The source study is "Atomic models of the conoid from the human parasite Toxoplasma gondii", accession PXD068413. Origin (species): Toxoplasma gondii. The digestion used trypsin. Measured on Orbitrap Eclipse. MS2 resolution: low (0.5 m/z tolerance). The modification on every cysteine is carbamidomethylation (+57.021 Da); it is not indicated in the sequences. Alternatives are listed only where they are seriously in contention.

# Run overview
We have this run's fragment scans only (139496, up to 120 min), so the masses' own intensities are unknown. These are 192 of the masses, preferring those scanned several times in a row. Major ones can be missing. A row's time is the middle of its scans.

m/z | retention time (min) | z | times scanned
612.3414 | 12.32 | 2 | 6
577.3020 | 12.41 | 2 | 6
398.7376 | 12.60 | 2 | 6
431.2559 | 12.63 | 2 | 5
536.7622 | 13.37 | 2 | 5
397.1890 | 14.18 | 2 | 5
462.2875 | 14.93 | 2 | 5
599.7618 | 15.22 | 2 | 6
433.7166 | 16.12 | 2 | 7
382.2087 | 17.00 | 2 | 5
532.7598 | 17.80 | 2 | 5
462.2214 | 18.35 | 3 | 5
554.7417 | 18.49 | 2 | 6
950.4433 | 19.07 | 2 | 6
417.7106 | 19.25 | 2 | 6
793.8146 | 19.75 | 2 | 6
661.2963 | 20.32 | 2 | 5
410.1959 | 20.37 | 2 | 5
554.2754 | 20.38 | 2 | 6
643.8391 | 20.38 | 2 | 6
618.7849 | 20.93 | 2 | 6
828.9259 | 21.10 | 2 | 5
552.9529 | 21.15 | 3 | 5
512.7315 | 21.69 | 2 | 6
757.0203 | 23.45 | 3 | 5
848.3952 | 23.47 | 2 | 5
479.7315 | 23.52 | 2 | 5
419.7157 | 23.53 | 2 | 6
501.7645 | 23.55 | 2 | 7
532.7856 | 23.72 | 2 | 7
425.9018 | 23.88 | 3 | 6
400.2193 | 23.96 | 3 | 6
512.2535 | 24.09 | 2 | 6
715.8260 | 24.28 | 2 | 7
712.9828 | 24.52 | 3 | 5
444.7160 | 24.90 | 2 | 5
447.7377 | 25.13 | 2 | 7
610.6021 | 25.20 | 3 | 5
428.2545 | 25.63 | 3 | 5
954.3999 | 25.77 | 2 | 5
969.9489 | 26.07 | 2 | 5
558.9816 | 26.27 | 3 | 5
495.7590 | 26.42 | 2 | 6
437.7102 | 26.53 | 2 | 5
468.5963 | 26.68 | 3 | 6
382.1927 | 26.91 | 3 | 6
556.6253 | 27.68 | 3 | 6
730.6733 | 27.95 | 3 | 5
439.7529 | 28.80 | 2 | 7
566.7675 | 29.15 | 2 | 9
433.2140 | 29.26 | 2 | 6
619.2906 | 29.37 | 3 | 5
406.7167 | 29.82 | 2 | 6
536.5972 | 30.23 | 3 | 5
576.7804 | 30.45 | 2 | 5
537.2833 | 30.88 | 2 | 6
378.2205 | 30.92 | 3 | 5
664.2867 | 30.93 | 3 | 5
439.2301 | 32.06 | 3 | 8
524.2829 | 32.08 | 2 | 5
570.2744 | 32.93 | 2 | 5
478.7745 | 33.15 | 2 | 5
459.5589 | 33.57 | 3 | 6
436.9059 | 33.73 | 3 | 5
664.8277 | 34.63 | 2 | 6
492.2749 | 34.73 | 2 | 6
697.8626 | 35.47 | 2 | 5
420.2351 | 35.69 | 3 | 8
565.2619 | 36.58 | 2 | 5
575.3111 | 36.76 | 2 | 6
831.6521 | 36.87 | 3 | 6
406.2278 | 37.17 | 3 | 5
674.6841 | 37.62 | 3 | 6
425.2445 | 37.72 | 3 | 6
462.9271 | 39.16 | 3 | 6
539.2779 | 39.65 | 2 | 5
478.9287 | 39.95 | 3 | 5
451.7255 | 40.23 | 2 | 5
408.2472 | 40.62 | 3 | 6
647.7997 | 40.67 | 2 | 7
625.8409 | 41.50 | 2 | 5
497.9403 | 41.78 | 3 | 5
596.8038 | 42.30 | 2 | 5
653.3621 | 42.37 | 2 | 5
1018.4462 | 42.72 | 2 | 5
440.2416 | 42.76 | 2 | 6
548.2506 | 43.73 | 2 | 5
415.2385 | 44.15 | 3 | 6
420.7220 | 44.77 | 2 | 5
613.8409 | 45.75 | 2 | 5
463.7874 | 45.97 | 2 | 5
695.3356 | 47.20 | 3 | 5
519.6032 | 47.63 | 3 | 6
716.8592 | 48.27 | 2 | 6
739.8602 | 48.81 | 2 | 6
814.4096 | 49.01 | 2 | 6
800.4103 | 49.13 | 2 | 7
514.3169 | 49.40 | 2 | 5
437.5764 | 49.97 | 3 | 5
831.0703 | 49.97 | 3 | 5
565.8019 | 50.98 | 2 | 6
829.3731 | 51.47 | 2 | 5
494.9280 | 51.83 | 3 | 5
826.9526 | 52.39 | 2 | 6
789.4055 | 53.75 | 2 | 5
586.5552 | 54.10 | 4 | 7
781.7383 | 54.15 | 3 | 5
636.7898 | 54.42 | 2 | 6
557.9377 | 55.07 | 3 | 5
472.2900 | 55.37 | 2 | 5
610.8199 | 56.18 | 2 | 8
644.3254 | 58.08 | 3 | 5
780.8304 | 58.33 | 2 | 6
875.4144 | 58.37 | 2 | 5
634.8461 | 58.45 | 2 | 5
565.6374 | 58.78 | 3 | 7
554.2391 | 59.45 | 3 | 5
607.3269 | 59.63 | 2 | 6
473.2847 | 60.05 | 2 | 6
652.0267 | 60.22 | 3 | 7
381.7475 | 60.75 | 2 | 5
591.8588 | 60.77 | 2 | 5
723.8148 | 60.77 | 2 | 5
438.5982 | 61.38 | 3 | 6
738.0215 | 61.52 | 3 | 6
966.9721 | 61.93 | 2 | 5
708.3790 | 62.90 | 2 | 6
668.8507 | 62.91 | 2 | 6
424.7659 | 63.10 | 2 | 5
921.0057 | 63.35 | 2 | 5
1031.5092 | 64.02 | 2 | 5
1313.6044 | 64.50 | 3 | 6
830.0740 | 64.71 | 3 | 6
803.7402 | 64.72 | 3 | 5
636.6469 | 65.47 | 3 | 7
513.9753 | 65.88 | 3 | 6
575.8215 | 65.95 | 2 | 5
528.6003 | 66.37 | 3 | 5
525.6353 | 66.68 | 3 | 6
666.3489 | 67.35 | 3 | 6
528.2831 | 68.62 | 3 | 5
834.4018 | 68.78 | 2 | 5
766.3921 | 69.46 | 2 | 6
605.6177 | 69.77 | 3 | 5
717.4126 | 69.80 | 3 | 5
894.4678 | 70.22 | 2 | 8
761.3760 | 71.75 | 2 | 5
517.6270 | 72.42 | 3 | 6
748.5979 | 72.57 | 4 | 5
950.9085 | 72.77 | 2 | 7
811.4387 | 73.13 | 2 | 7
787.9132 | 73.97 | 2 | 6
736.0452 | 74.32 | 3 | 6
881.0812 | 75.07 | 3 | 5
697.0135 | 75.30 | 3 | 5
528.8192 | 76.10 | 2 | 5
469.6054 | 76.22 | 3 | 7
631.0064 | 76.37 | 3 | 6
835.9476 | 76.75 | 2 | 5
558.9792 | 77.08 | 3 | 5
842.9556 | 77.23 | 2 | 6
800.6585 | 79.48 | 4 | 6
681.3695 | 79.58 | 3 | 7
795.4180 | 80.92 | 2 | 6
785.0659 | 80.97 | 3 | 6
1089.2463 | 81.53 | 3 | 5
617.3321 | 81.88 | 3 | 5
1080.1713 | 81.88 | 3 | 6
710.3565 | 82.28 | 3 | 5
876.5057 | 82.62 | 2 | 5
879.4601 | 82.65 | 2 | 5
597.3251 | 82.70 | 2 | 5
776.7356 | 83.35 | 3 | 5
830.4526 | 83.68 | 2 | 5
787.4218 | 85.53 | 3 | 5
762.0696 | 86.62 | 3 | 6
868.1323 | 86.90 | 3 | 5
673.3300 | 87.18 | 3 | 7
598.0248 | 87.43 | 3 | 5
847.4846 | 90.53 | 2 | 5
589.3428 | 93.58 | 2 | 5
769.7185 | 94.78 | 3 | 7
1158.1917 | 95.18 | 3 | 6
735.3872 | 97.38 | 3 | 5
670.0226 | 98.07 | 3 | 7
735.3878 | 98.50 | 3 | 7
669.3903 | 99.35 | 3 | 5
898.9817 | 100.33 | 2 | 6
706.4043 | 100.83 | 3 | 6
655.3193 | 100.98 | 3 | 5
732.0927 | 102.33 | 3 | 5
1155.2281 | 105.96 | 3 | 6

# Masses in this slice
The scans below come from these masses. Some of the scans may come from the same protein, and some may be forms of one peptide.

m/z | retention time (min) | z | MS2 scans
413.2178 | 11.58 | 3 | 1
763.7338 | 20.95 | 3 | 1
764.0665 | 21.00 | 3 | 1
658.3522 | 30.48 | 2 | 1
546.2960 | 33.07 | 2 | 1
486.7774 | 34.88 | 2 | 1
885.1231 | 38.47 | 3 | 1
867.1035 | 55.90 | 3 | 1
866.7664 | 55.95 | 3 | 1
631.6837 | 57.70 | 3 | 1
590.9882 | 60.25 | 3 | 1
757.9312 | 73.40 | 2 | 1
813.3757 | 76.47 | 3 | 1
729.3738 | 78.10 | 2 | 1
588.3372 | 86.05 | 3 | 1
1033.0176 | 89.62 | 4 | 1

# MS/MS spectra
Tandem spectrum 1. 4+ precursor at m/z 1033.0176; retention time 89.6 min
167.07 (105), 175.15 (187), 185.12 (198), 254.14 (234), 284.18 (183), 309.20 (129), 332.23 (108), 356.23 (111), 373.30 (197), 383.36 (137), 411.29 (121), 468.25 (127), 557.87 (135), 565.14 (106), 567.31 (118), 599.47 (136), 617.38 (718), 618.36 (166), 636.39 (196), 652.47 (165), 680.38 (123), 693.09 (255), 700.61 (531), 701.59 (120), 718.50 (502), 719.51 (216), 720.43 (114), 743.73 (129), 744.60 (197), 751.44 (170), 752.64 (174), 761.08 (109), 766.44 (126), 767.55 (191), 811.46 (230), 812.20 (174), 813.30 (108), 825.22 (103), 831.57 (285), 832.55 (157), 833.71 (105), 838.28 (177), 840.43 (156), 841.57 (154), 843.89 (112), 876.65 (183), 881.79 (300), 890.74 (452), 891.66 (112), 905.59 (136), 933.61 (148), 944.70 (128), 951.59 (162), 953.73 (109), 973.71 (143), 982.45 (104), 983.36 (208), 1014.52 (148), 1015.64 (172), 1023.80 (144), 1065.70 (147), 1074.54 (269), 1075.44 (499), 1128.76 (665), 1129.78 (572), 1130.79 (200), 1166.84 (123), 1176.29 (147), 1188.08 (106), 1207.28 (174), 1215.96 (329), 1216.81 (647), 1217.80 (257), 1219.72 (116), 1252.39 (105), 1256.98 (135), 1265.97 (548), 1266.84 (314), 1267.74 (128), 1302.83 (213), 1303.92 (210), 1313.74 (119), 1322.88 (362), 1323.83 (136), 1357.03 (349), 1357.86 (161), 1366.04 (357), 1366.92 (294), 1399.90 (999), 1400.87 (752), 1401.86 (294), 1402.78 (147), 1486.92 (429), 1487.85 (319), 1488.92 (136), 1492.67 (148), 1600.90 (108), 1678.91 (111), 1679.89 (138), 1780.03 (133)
Peptide matches:
1. TTEGQHSASDKEIFFTPSPSPEGVLSPSSPSLLTPFPTR (confidence 99%)
Protein: Non-specific serine/threonine protein kinase (TGME49_313900, S8GBZ5)
Explained peaks: 175.15 is y1, 373.30 is y3, 617.38 is y5, 718.50 is y6, 831.57 is y7, 944.70 is y8, 1128.76 is y10, 565.14 is y10++, 1302.83 is y12, 1399.90 is y13, 700.61 is y13++, 1486.92 is y14, 332.23 is b3, 1014.52 is b10, 693.09 is b13++, 766.44 is b14++, 1678.91 is b15, 1780.03 is b16, 890.74 is b16++, 811.46 is b23+++, 1265.97 is b24++, 1366.04 is b26++, 599.47 is y5-H2O, 1166.84 is y23-H2O++, 1065.70 is b20-H2O++, 1207.28 is b23-H2O++, 1357.03 is b26-H2O++, 636.39 is b6-H2O or b12++, 1215.96 is b23++ or y11, 618.36 is y5 isotope, 719.51 is y6 isotope, 832.55 is y7 isotope, 1129.78 is y10 isotope, 1303.92 is y12 isotope, 1400.87 is y13 isotope, 1487.85 is y14 isotope, 1679.89 is b15 isotope

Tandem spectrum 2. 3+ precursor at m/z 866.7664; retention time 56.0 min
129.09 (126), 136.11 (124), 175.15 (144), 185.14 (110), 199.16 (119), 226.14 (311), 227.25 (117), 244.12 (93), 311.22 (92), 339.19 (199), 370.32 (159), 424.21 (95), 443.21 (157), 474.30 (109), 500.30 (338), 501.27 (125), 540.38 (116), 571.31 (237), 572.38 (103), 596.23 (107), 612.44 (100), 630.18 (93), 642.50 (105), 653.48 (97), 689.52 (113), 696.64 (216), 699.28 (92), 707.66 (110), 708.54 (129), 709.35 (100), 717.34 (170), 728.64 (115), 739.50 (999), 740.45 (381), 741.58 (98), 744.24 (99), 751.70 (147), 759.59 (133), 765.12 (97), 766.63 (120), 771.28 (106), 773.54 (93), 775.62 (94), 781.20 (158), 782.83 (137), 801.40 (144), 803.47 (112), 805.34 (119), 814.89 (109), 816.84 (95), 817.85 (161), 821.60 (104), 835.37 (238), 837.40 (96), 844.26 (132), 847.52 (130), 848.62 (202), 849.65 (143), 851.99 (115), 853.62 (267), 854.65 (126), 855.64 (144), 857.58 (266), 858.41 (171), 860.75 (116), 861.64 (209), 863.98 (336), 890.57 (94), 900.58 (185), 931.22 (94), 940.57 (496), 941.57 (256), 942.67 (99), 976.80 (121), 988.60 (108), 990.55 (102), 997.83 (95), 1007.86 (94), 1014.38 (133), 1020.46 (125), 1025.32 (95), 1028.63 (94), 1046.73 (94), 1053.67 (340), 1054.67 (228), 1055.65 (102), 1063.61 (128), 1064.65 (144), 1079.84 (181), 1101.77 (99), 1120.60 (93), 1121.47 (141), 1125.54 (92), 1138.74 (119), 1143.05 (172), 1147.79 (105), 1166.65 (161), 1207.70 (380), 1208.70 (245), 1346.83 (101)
Peptide matches:
1. GLENSKGDVYGSPQILSNPAAGPGGGR (confidence 99%)
Protein: Non-specific serine/threonine protein kinase (TGME49_313900, S8GBZ5)
Explained peaks: 175.15 is y1, 443.21 is y5, 500.30 is y6, 571.31 is y7, 642.50 is y8, 739.50 is y9, 370.32 is y9++, 853.62 is y10, 940.57 is y11, 1053.67 is y12, 1166.65 is y13, 696.64 is y15++, 801.40 is b8, 900.58 is b9, 1063.61 is b10, 1120.60 is b11, 1207.70 is b12, 773.54 is b15++, 612.44 is b6-NH3, 136.11 is imm Y, 572.38 is y7 isotope, 740.45 is y9 isotope, 854.65 is y10 isotope, 941.57 is y11 isotope, 1054.67 is y12 isotope, 1208.70 is b12 isotope

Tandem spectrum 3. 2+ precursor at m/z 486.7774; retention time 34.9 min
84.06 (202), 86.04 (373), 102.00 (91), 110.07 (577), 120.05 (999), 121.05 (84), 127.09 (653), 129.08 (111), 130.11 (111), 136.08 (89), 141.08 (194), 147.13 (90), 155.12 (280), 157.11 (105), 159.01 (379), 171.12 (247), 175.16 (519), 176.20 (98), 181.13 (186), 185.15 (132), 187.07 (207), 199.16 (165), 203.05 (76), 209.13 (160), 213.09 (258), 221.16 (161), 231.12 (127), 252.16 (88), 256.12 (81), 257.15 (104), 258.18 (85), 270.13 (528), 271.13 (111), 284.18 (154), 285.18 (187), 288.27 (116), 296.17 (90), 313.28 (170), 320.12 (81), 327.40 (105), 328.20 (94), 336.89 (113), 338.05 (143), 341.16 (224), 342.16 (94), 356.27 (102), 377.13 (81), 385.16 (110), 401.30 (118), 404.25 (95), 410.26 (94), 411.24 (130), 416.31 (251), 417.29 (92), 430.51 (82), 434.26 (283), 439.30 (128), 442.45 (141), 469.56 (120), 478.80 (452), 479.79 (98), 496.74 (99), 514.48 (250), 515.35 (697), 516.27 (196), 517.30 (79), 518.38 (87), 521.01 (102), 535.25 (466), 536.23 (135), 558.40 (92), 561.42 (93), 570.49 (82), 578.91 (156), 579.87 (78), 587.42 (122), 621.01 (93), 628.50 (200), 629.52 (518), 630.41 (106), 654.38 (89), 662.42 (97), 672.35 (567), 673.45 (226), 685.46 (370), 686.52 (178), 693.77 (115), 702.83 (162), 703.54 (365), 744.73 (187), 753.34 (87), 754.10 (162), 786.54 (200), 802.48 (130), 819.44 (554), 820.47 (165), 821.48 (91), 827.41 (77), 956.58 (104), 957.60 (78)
Peptide matches:
1. ADTGLVQIR (confidence 99%)
Protein: a variant or close relative of Non-specific serine/threonine protein kinase (TGME49_313900, S8GBZ5)
Explained peaks: 175.16 is y1, 288.27 is y2, 416.31 is y3, 515.35 is y4, 628.50 is y5, 685.46 is y6, 786.54 is y7, 187.07 is b2, 157.11 is y1-H2O, 159.01 is a2, 270.13 is b3-H2O or y2-H2O, 86.04 is imm L/I, 417.29 is y3 isotope, 516.27 is y4 isotope, 686.52 is y6 isotope

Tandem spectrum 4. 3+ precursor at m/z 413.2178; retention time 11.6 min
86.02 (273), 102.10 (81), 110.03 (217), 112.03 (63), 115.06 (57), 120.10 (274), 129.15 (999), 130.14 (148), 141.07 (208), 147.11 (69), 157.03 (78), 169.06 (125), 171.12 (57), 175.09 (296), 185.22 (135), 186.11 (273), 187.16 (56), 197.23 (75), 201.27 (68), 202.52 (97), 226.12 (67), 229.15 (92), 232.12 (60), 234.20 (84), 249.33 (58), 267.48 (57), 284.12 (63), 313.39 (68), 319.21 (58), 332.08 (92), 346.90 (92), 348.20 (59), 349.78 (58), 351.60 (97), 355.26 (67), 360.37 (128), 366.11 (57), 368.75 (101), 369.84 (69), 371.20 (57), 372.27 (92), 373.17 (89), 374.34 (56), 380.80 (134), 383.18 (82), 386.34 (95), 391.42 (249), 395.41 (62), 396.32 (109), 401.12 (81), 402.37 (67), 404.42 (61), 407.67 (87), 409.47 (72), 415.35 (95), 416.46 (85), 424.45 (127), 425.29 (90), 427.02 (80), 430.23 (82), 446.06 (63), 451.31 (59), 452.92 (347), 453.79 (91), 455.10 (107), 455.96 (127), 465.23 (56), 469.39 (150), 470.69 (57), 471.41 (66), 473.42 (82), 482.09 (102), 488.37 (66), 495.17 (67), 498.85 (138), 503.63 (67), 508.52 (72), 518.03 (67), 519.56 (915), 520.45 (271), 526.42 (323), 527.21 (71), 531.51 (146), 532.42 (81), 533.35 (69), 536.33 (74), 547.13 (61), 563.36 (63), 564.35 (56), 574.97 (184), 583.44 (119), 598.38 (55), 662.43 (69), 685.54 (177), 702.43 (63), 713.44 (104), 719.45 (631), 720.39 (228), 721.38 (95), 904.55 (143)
Peptide matches:
1. ANFGKGEETKR as its M+1 isotope (confidence 99%)
Protein: Non-specific serine/threonine protein kinase (TGME49_313900, S8GBZ5)
Explained peaks: 175.09 is y1, 404.42 is y3, 662.43 is y5, 332.08 is y5++, 719.45 is y6, 360.37 is y6++, 424.45 is y7++, 904.55 is y8, 452.92 is y8++, 526.42 is y9++, 583.44 is y10++, 186.11 is b2, 386.34 is y3-H2O, 169.06 is b2-NH3, 372.27 is b4-H2O, 120.10 is imm F, 720.39 is y6 isotope

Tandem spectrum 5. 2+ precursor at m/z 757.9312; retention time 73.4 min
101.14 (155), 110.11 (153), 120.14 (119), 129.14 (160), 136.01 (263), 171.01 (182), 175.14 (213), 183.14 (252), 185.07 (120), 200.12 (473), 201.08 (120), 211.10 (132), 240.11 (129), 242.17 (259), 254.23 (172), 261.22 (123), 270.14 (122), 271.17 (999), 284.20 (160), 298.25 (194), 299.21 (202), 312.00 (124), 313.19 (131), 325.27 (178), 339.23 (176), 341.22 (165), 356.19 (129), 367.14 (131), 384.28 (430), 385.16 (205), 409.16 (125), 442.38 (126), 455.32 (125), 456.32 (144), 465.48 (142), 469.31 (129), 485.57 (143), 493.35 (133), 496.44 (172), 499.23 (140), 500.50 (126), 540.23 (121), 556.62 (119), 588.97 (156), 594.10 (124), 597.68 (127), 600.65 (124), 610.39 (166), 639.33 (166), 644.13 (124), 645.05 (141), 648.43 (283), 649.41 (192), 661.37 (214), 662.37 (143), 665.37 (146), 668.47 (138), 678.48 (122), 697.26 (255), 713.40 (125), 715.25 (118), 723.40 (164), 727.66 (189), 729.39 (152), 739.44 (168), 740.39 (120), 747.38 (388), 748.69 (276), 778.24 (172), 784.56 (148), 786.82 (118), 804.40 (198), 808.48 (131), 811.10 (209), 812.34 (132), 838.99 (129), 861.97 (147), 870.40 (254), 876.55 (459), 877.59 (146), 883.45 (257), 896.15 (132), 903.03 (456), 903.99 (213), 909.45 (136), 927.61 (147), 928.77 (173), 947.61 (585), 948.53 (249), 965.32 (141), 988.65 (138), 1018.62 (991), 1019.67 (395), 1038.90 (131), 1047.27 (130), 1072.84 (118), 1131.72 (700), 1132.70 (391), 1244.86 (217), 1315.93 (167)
Peptide matches:
1. AQAILAAEVSTLTAR (confidence 99%)
Protein: Non-specific serine/threonine protein kinase (TGME49_313900, S8GBZ5)
Explained peaks: 175.14 is y1, 648.43 is y6, 747.38 is y7, 876.55 is y8, 947.61 is y9, 1018.62 is y10, 1131.72 is y11, 1244.86 is y12, 1315.93 is y13, 200.12 is b2, 271.17 is b3, 384.28 is b4, 442.38 is y4-H2O, 183.14 is b2-NH3, 254.23 is b3-NH3, 469.31 is a5, 877.59 is y8 isotope, 948.53 is y9 isotope, 1019.67 is y10 isotope, 1132.70 is y11 isotope

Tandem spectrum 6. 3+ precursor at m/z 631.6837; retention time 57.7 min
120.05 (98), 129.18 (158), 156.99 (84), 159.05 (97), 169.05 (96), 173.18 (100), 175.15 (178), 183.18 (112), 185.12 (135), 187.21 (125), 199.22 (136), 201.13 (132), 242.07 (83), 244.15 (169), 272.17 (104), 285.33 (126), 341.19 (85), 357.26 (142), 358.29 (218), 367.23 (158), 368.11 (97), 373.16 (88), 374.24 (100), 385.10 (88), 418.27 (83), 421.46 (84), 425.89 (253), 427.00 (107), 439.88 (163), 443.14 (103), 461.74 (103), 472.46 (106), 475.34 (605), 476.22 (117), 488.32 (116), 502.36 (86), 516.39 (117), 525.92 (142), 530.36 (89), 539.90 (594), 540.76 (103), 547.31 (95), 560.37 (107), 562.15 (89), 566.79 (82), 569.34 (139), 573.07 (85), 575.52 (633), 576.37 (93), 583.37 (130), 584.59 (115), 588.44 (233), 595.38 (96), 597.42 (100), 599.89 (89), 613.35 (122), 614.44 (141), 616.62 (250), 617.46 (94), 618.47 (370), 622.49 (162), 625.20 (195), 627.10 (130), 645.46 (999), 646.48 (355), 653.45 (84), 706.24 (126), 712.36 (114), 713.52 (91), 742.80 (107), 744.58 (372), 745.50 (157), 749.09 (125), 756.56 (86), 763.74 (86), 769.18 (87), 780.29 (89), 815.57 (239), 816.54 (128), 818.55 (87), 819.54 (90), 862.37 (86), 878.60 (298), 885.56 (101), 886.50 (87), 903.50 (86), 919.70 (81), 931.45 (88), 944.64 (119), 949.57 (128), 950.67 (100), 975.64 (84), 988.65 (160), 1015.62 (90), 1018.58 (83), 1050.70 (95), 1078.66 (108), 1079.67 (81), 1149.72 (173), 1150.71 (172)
Peptide matches:
1. RPLPPGPYAEAVGLTAQR (confidence 99%)
Protein: Non-specific serine/threonine protein kinase (TGME49_313900, S8GBZ5)
Explained peaks: 175.15 is y1, 374.24 is y3, 475.34 is y4, 588.44 is y5, 645.46 is y6, 744.58 is y7, 815.57 is y8, 944.64 is y9, 1015.62 is y10, 618.47 is b6, 358.29 is b7++, 878.60 is b8, 439.88 is b8++, 949.57 is b9, 1078.66 is b10, 539.90 is b10++, 1149.72 is b11, 575.52 is b11++, 625.20 is b12++, 653.45 is b13++, 357.26 is y3-NH3, 129.18 is a1, 476.22 is y4 isotope, 646.48 is y6 isotope, 745.50 is y7 isotope, 816.54 is y8 isotope, 1079.67 is b10 isotope

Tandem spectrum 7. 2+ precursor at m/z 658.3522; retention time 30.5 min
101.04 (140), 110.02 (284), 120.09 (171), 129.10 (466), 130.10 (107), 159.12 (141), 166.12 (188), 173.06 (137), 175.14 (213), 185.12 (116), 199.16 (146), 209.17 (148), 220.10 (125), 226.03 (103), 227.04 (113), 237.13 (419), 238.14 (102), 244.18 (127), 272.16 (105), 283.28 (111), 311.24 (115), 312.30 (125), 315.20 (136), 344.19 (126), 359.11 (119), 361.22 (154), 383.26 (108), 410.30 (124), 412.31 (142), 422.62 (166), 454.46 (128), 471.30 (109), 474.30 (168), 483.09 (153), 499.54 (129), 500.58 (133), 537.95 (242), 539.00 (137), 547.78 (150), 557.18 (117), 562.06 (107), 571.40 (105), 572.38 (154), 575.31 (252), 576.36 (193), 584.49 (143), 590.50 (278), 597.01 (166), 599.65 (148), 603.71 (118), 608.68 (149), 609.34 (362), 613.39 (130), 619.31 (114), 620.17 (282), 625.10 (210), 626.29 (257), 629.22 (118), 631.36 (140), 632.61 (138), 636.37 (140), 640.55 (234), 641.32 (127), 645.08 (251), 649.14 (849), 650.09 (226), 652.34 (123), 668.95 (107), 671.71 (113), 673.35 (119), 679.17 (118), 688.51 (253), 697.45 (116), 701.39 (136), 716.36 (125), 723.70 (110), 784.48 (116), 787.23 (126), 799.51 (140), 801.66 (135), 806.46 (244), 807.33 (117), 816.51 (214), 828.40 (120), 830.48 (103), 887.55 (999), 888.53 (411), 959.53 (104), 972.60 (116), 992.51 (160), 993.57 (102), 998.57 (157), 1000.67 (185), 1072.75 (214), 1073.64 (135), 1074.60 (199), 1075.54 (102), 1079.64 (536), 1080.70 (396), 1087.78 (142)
Peptide matches:
1. AATGQAQLTLGER (confidence 99%)
Protein: Non-specific serine/threonine protein kinase (TGME49_313900, S8GBZ5)
Explained peaks: 175.14 is y1, 361.22 is y3, 474.30 is y4, 575.31 is y5, 688.51 is y6, 816.51 is y7, 887.55 is y8, 1072.75 is y10, 244.18 is b3, 344.19 is y3-NH3, 799.51 is y7-NH3, 998.57 is y9-NH3, 283.28 is b4-H2O, 412.31 is b5-NH3, 649.14 is precursor-H2O++, 888.53 is y8 isotope, 1073.64 is y10 isotope

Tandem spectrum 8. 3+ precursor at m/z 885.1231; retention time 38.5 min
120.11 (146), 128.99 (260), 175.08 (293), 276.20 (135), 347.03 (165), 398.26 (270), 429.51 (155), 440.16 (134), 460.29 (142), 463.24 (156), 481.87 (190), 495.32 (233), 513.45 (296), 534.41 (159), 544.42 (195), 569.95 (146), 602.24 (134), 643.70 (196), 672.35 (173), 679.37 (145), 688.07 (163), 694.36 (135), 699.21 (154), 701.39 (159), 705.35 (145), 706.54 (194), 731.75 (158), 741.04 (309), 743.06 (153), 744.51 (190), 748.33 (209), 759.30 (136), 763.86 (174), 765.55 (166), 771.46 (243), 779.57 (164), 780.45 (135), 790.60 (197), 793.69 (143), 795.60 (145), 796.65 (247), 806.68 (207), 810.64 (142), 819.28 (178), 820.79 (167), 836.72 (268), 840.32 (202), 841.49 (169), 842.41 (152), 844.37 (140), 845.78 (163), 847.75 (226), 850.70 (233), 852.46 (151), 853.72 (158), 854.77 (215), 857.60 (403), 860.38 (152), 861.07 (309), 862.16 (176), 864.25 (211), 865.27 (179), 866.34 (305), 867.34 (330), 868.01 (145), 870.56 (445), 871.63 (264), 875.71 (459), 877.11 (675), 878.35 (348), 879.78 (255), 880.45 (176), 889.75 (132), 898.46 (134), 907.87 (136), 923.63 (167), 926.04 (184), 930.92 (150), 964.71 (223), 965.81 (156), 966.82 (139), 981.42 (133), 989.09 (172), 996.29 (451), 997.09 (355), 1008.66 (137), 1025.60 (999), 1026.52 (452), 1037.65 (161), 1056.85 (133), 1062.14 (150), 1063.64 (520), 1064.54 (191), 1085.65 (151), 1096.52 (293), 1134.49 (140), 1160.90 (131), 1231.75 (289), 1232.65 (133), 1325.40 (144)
Peptide matches: unknown

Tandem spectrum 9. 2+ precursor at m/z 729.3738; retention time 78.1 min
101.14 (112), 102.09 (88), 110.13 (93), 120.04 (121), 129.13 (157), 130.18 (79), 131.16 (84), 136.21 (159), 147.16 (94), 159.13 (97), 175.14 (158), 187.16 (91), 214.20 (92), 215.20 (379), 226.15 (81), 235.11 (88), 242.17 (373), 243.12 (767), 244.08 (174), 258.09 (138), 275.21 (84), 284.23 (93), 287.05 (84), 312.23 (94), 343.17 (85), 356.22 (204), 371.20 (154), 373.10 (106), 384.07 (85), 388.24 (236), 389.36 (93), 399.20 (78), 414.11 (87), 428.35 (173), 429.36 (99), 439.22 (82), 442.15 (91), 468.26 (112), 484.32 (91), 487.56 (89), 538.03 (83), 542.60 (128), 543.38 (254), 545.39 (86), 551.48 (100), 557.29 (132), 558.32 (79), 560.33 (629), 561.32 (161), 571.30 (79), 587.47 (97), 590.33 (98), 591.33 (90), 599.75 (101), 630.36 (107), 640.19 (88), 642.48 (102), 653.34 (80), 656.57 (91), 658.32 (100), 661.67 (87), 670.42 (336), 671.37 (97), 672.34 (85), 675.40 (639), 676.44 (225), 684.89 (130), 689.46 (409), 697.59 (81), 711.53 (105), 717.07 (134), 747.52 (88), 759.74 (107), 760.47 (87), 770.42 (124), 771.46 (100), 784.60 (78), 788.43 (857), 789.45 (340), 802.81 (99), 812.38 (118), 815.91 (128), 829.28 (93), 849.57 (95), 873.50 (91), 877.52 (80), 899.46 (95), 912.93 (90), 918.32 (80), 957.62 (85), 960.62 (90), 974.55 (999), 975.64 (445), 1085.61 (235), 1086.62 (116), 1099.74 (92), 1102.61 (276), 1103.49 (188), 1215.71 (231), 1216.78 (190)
Peptide matches:
1. LELQWLDGDNVR (confidence 99%)
Protein: Non-specific serine/threonine protein kinase (TGME49_313900, S8GBZ5)
Explained peaks: 175.14 is y1, 388.24 is y3, 560.33 is y5, 675.40 is y6, 788.43 is y7, 974.55 is y8, 1102.61 is y9, 1215.71 is y10, 243.12 is b2, 356.22 is b3, 484.32 is b4, 670.42 is b5, 371.20 is y3-NH3, 658.32 is y6-NH3, 770.42 is y7-H2O, 653.34 is b5-NH3, 215.20 is a2, 159.13 is imm W, 561.32 is y5 isotope, 671.37 is b5 isotope, 676.44 is y6 isotope, 789.45 is y7 isotope, 975.64 is y8 isotope, 1103.49 is y9 isotope, 1216.78 is y10 isotope

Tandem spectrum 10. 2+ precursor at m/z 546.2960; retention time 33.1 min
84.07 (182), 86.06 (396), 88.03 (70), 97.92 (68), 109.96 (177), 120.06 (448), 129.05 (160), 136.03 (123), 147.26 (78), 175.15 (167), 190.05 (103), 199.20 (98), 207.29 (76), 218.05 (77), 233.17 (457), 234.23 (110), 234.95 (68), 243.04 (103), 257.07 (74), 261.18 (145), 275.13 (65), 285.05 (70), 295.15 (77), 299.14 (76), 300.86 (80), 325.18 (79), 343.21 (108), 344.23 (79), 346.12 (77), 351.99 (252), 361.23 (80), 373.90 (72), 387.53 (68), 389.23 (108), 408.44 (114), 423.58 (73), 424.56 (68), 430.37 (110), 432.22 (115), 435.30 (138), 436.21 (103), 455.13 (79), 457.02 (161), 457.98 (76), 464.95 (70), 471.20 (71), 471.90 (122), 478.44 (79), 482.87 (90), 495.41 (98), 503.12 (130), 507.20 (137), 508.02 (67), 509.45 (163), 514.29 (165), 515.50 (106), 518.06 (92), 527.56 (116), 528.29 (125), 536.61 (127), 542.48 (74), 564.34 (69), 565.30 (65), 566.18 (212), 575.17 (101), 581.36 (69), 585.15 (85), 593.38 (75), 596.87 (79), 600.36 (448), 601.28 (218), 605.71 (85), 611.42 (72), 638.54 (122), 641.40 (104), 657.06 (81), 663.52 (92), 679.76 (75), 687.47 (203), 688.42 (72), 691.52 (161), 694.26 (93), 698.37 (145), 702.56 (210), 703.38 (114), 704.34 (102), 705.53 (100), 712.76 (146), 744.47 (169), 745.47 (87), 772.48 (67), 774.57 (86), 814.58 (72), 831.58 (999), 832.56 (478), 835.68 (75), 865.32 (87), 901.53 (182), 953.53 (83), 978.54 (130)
Peptide matches:
1. LFSGSPAASVR (confidence 99%)
Protein: Non-specific serine/threonine protein kinase (TGME49_313900, S8GBZ5)
Explained peaks: 175.15 is y1, 361.23 is y3, 432.22 is y4, 600.36 is y6, 300.86 is y6++, 687.47 is y7, 744.47 is y8, 831.58 is y9, 978.54 is y10, 261.18 is b2, 343.21 is y3-H2O, 233.17 is a2, 120.06 is imm F, 601.28 is y6 isotope, 688.42 is y7 isotope, 745.47 is y8 isotope, 832.56 is y9 isotope

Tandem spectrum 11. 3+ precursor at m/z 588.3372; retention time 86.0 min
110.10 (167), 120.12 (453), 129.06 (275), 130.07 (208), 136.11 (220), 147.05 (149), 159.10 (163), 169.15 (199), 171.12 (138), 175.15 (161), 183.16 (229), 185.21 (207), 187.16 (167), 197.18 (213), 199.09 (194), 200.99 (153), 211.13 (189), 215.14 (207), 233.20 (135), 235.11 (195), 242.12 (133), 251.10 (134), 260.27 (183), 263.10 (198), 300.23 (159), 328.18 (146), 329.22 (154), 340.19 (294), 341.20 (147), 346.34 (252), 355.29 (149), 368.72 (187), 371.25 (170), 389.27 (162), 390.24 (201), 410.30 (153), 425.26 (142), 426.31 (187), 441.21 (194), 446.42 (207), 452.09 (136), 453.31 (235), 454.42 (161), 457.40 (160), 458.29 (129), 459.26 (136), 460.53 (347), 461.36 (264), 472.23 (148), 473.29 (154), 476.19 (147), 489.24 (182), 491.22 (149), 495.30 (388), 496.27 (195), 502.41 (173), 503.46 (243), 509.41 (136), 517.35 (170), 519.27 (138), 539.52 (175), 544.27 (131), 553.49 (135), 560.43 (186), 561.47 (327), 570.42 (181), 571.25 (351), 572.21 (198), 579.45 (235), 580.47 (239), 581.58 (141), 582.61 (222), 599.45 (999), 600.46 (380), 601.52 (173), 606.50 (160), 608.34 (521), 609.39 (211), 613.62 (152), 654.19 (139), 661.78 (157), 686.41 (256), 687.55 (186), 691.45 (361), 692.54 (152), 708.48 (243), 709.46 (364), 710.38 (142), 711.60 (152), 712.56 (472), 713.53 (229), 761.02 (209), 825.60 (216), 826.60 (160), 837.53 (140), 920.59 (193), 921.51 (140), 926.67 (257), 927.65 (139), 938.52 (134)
Peptide matches:
1. HLDELTQTLLPLELK (confidence 99%)
Protein: Non-specific serine/threonine protein kinase (TGME49_313900, S8GBZ5)
Explained peaks: 260.27 is y2, 389.27 is y3, 502.41 is y4, 599.45 is y5, 712.56 is y6, 825.60 is y7, 926.67 is y8, 495.30 is b4, 608.34 is b5, 709.46 is b6, 355.29 is b6++, 837.53 is b7, 938.52 is b8, 233.20 is b2-H2O, 691.45 is b6-H2O, 110.10 is imm H, 600.46 is y5 isotope, 609.39 is b5 isotope, 692.54 is b6-H2O isotope, 710.38 is b6 isotope, 713.53 is y6 isotope, 927.65 is y8 isotope

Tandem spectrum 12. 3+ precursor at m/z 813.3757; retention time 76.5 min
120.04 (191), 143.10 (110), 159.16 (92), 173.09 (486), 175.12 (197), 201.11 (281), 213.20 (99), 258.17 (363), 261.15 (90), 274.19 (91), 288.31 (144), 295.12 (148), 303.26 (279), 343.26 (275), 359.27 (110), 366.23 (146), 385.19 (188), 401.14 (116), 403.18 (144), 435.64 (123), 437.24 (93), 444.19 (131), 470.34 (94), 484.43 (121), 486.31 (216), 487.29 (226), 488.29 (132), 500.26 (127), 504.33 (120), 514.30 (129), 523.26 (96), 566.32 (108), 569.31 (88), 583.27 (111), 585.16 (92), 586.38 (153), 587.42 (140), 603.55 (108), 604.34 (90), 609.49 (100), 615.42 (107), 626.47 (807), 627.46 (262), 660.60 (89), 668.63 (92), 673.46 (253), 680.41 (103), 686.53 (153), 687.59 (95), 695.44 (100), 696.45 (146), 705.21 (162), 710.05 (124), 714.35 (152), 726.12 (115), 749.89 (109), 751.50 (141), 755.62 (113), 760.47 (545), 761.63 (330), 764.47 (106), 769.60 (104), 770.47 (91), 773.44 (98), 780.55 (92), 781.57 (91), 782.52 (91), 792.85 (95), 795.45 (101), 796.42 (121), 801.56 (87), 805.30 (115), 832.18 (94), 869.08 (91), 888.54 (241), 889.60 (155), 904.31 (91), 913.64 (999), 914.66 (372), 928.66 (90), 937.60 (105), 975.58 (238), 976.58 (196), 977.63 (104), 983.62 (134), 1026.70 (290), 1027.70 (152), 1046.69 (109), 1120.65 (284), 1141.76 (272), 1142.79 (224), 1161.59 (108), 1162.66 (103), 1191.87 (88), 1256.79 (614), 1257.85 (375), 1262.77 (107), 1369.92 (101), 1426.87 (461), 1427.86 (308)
Peptide matches:
1. DGTEFYSQTTFDASQSSVQALR (confidence 99%)
Protein: Non-specific serine/threonine protein kinase (TGME49_313900, S8GBZ5)
Explained peaks: 175.12 is y1, 288.31 is y2, 359.27 is y3, 487.29 is y4, 586.38 is y5, 673.46 is y6, 760.47 is y7, 888.54 is y8, 975.58 is y9, 1046.69 is y10, 1161.59 is y11, 173.09 is b2, 274.19 is b3, 403.18 is b4, 470.34 is y4-NH3, 385.19 is b4-H2O, 120.04 is imm F, 761.63 is y7 isotope, 889.60 is y8 isotope

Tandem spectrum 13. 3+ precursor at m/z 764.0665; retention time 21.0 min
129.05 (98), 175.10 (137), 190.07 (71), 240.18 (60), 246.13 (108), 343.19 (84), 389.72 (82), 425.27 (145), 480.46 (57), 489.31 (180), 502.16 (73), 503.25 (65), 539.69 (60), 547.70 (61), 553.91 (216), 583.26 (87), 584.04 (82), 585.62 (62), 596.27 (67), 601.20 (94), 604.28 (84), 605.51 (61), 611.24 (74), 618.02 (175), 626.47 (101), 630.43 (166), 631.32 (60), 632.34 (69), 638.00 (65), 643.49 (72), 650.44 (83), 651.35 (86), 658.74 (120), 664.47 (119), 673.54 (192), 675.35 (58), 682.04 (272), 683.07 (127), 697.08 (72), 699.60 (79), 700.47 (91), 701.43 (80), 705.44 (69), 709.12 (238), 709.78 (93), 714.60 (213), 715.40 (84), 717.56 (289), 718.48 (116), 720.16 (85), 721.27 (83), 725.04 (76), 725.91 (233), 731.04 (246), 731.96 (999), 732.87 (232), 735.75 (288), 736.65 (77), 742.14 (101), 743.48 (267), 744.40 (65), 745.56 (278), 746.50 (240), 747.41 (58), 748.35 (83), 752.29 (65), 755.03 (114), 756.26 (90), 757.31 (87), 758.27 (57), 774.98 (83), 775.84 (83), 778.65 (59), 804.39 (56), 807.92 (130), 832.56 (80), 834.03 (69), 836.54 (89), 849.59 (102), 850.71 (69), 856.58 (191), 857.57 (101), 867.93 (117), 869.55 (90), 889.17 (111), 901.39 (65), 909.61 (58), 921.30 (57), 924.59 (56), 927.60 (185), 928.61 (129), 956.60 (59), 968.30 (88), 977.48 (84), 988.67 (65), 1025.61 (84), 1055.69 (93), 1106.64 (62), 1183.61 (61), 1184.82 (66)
Peptide matches:
1. LRDHQQAQEQQALLQQQAR as its M+1 isotope (confidence 99%)
Protein: Non-specific serine/threonine protein kinase (TGME49_313900, S8GBZ5)
Explained peaks: 175.10 is y1, 246.13 is y2, 630.43 is y5, 743.48 is y6, 856.58 is y7, 927.60 is y8, 1055.69 is y9, 1183.61 is y10, 650.44 is b5, 389.72 is b6++, 849.59 is b7, 425.27 is b7++, 977.48 is b8, 489.31 is b8++, 1106.64 is b9, 553.91 is b9++, 618.02 is b10++, 682.04 is b11++, 717.56 is b12++, 909.61 is y8-H2O, 632.34 is b5-H2O, 832.56 is b7-NH3, 631.32 is y5 isotope, 744.40 is y6 isotope, 850.71 is b7 isotope, 857.57 is y7 isotope, 928.61 is y8 isotope

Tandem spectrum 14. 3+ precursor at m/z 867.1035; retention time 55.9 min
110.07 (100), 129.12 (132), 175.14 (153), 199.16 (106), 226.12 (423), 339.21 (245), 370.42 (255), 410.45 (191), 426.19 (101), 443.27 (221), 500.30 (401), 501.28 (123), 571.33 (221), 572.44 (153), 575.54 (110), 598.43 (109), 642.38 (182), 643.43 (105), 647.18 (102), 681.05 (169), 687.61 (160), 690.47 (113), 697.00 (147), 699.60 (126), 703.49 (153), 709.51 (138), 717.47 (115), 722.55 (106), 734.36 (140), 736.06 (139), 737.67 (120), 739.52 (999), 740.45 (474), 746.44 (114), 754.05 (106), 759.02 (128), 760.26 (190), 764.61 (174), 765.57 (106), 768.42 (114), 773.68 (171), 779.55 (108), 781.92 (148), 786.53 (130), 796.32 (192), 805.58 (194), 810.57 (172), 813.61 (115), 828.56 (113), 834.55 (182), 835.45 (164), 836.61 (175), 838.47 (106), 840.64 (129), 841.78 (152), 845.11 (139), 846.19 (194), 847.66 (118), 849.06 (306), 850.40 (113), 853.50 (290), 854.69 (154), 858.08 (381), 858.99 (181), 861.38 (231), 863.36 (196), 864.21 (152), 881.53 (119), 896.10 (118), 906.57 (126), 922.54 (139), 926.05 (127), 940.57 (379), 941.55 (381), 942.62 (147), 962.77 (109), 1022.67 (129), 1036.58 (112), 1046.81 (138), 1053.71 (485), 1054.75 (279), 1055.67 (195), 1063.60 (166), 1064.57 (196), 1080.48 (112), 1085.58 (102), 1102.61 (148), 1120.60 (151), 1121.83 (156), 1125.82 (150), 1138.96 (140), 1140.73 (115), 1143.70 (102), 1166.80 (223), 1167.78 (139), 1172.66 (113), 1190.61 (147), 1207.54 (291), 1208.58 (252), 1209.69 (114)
Peptide matches:
1. GLENSKGDVYGSPQILSNPAAGPGGGR as its M+1 isotope (confidence 98%)
Protein: Non-specific serine/threonine protein kinase (TGME49_313900, S8GBZ5)
Explained peaks: 175.14 is y1, 443.27 is y5, 500.30 is y6, 571.33 is y7, 642.38 is y8, 739.52 is y9, 370.42 is y9++, 853.50 is y10, 940.57 is y11, 1053.71 is y12, 768.42 is y17++, 1063.60 is b10, 1120.60 is b11, 1207.54 is b12, 773.68 is b15++, 922.54 is y11-H2O, 1036.58 is y12-NH3, 1102.61 is b11-H2O, 1190.61 is b12-NH3, 740.45 is y9 isotope, 854.69 is y10 isotope, 1054.75 is y12 isotope, 1208.58 is b12 isotope

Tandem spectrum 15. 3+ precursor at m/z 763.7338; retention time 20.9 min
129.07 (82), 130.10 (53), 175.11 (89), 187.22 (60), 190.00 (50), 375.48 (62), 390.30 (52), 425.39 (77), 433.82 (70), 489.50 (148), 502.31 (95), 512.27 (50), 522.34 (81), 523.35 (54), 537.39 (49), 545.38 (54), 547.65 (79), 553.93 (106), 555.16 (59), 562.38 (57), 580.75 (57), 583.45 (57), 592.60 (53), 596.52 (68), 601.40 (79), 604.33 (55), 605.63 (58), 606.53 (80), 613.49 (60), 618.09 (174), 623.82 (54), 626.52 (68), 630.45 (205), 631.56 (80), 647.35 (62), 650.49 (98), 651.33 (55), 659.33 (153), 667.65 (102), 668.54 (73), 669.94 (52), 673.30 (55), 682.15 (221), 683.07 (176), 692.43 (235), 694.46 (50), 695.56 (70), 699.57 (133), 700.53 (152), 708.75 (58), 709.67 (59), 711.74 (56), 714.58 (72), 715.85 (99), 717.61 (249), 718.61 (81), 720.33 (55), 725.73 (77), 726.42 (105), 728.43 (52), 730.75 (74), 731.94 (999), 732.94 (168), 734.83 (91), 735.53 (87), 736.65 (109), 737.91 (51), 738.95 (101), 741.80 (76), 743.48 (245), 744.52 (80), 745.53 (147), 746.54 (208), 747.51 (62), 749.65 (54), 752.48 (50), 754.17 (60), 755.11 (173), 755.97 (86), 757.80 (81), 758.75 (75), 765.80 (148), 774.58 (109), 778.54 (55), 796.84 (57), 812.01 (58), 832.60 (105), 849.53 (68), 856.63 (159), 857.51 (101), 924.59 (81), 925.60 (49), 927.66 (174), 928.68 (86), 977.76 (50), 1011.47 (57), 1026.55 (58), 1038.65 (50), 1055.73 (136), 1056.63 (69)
Peptide matches:
1. LRDHQQAQEQQALLQQQAR (confidence 99%)
Protein: Non-specific serine/threonine protein kinase (TGME49_313900, S8GBZ5)
Explained peaks: 175.11 is y1, 502.31 is y4, 630.45 is y5, 743.48 is y6, 856.63 is y7, 927.66 is y8, 1055.73 is y9, 592.60 is y10++, 522.34 is b4, 650.49 is b5, 778.54 is b6, 849.53 is b7, 489.50 is b8++, 553.93 is b9++, 618.09 is b10++, 717.61 is b12++, 682.15 is b11++ or b17+++, 726.42 is y18+++ or y6-NH3, 757.80 is precursor-H2O+++, 631.56 is y5 isotope, 651.33 is b5 isotope, 744.52 is y6 isotope, 857.51 is y7 isotope, 928.68 is y8 isotope, 1056.63 is y9 isotope

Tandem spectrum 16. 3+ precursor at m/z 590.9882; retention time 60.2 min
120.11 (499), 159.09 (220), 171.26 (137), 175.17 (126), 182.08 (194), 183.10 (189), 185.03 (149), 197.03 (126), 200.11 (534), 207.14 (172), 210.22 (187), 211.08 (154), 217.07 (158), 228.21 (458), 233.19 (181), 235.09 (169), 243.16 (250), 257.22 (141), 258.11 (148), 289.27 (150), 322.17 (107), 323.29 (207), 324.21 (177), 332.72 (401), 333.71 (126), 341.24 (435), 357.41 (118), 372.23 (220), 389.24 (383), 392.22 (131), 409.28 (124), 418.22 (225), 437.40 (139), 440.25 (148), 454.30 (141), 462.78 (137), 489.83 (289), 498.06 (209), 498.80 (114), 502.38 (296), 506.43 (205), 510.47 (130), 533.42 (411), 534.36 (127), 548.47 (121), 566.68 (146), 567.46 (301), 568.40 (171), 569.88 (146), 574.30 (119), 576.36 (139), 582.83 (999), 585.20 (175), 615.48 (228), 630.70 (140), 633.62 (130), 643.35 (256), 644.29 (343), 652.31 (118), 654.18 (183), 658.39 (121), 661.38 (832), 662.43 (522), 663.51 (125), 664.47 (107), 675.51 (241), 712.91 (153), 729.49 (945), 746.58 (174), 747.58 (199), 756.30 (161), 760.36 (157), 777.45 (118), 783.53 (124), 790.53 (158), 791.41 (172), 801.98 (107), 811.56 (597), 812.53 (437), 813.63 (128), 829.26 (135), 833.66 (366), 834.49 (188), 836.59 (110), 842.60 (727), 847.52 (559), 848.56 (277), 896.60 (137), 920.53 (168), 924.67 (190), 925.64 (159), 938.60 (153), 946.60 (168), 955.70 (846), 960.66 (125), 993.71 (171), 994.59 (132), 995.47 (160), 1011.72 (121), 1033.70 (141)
Peptide matches:
1. VTRPLPFLSVQDEGGR (confidence 99%)
Protein: Non-specific serine/threonine protein kinase (TGME49_313900, S8GBZ5)
Explained peaks: 175.17 is y1, 289.27 is y3, 418.22 is y4, 533.42 is y5, 661.38 is y6, 760.36 is y7, 847.52 is y8, 836.59 is y15++, 567.46 is b5, 332.72 is b6++, 811.56 is b7, 924.67 is b8, 462.78 is b8++, 1011.72 is b9, 506.43 is b9++, 643.35 is y6-H2O, 993.71 is b9-H2O, 120.11 is imm F, 534.36 is y5 isotope, 848.56 is y8 isotope, 994.59 is b9-H2O isotope

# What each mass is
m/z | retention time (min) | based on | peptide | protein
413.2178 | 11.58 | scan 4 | ANFGKGEETKR as its M+1 isotope | Non-specific serine/threonine protein kinase (S8GBZ5)
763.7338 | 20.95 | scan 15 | LRDHQQAQEQQALLQQQAR | Non-specific serine/threonine protein kinase (S8GBZ5)
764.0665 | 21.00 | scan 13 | LRDHQQAQEQQALLQQQAR as its M+1 isotope | Non-specific serine/threonine protein kinase (S8GBZ5)
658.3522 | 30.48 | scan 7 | AATGQAQLTLGER | Non-specific serine/threonine protein kinase (S8GBZ5)
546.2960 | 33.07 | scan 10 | LFSGSPAASVR | Non-specific serine/threonine protein kinase (S8GBZ5)
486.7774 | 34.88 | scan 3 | ADTGLVQIR | a variant or close relative of Non-specific serine/threonine protein kinase (S8GBZ5)
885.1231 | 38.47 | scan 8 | unlabelled | -
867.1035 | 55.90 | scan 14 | GLENSKGDVYGSPQILSNPAAGPGGGR as its M+1 isotope | Non-specific serine/threonine protein kinase (S8GBZ5)
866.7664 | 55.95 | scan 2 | GLENSKGDVYGSPQILSNPAAGPGGGR | Non-specific serine/threonine protein kinase (S8GBZ5)
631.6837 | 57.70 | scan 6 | RPLPPGPYAEAVGLTAQR | Non-specific serine/threonine protein kinase (S8GBZ5)
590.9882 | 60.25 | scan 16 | VTRPLPFLSVQDEGGR | Non-specific serine/threonine protein kinase (S8GBZ5)
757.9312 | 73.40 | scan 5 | AQAILAAEVSTLTAR | Non-specific serine/threonine protein kinase (S8GBZ5)
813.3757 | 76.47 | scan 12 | DGTEFYSQTTFDASQSSVQALR | Non-specific serine/threonine protein kinase (S8GBZ5)
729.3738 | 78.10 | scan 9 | LELQWLDGDNVR | Non-specific serine/threonine protein kinase (S8GBZ5)
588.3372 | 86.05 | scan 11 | HLDELTQTLLPLELK | Non-specific serine/threonine protein kinase (S8GBZ5)
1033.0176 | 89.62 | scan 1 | TTEGQHSASDKEIFFTPSPSPEGVLSPSSPSLLTPFPTR | Non-specific serine/threonine protein kinase (S8GBZ5)

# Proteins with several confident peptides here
- Scans 1, 2, 3, 4, 5, 6, 7, 9, 10, 11, 12, 13, 14, 15 and 16: 13 peptides of Non-specific serine/threonine protein kinase (TGME49_313900, S8GBZ5) or of its close relatives.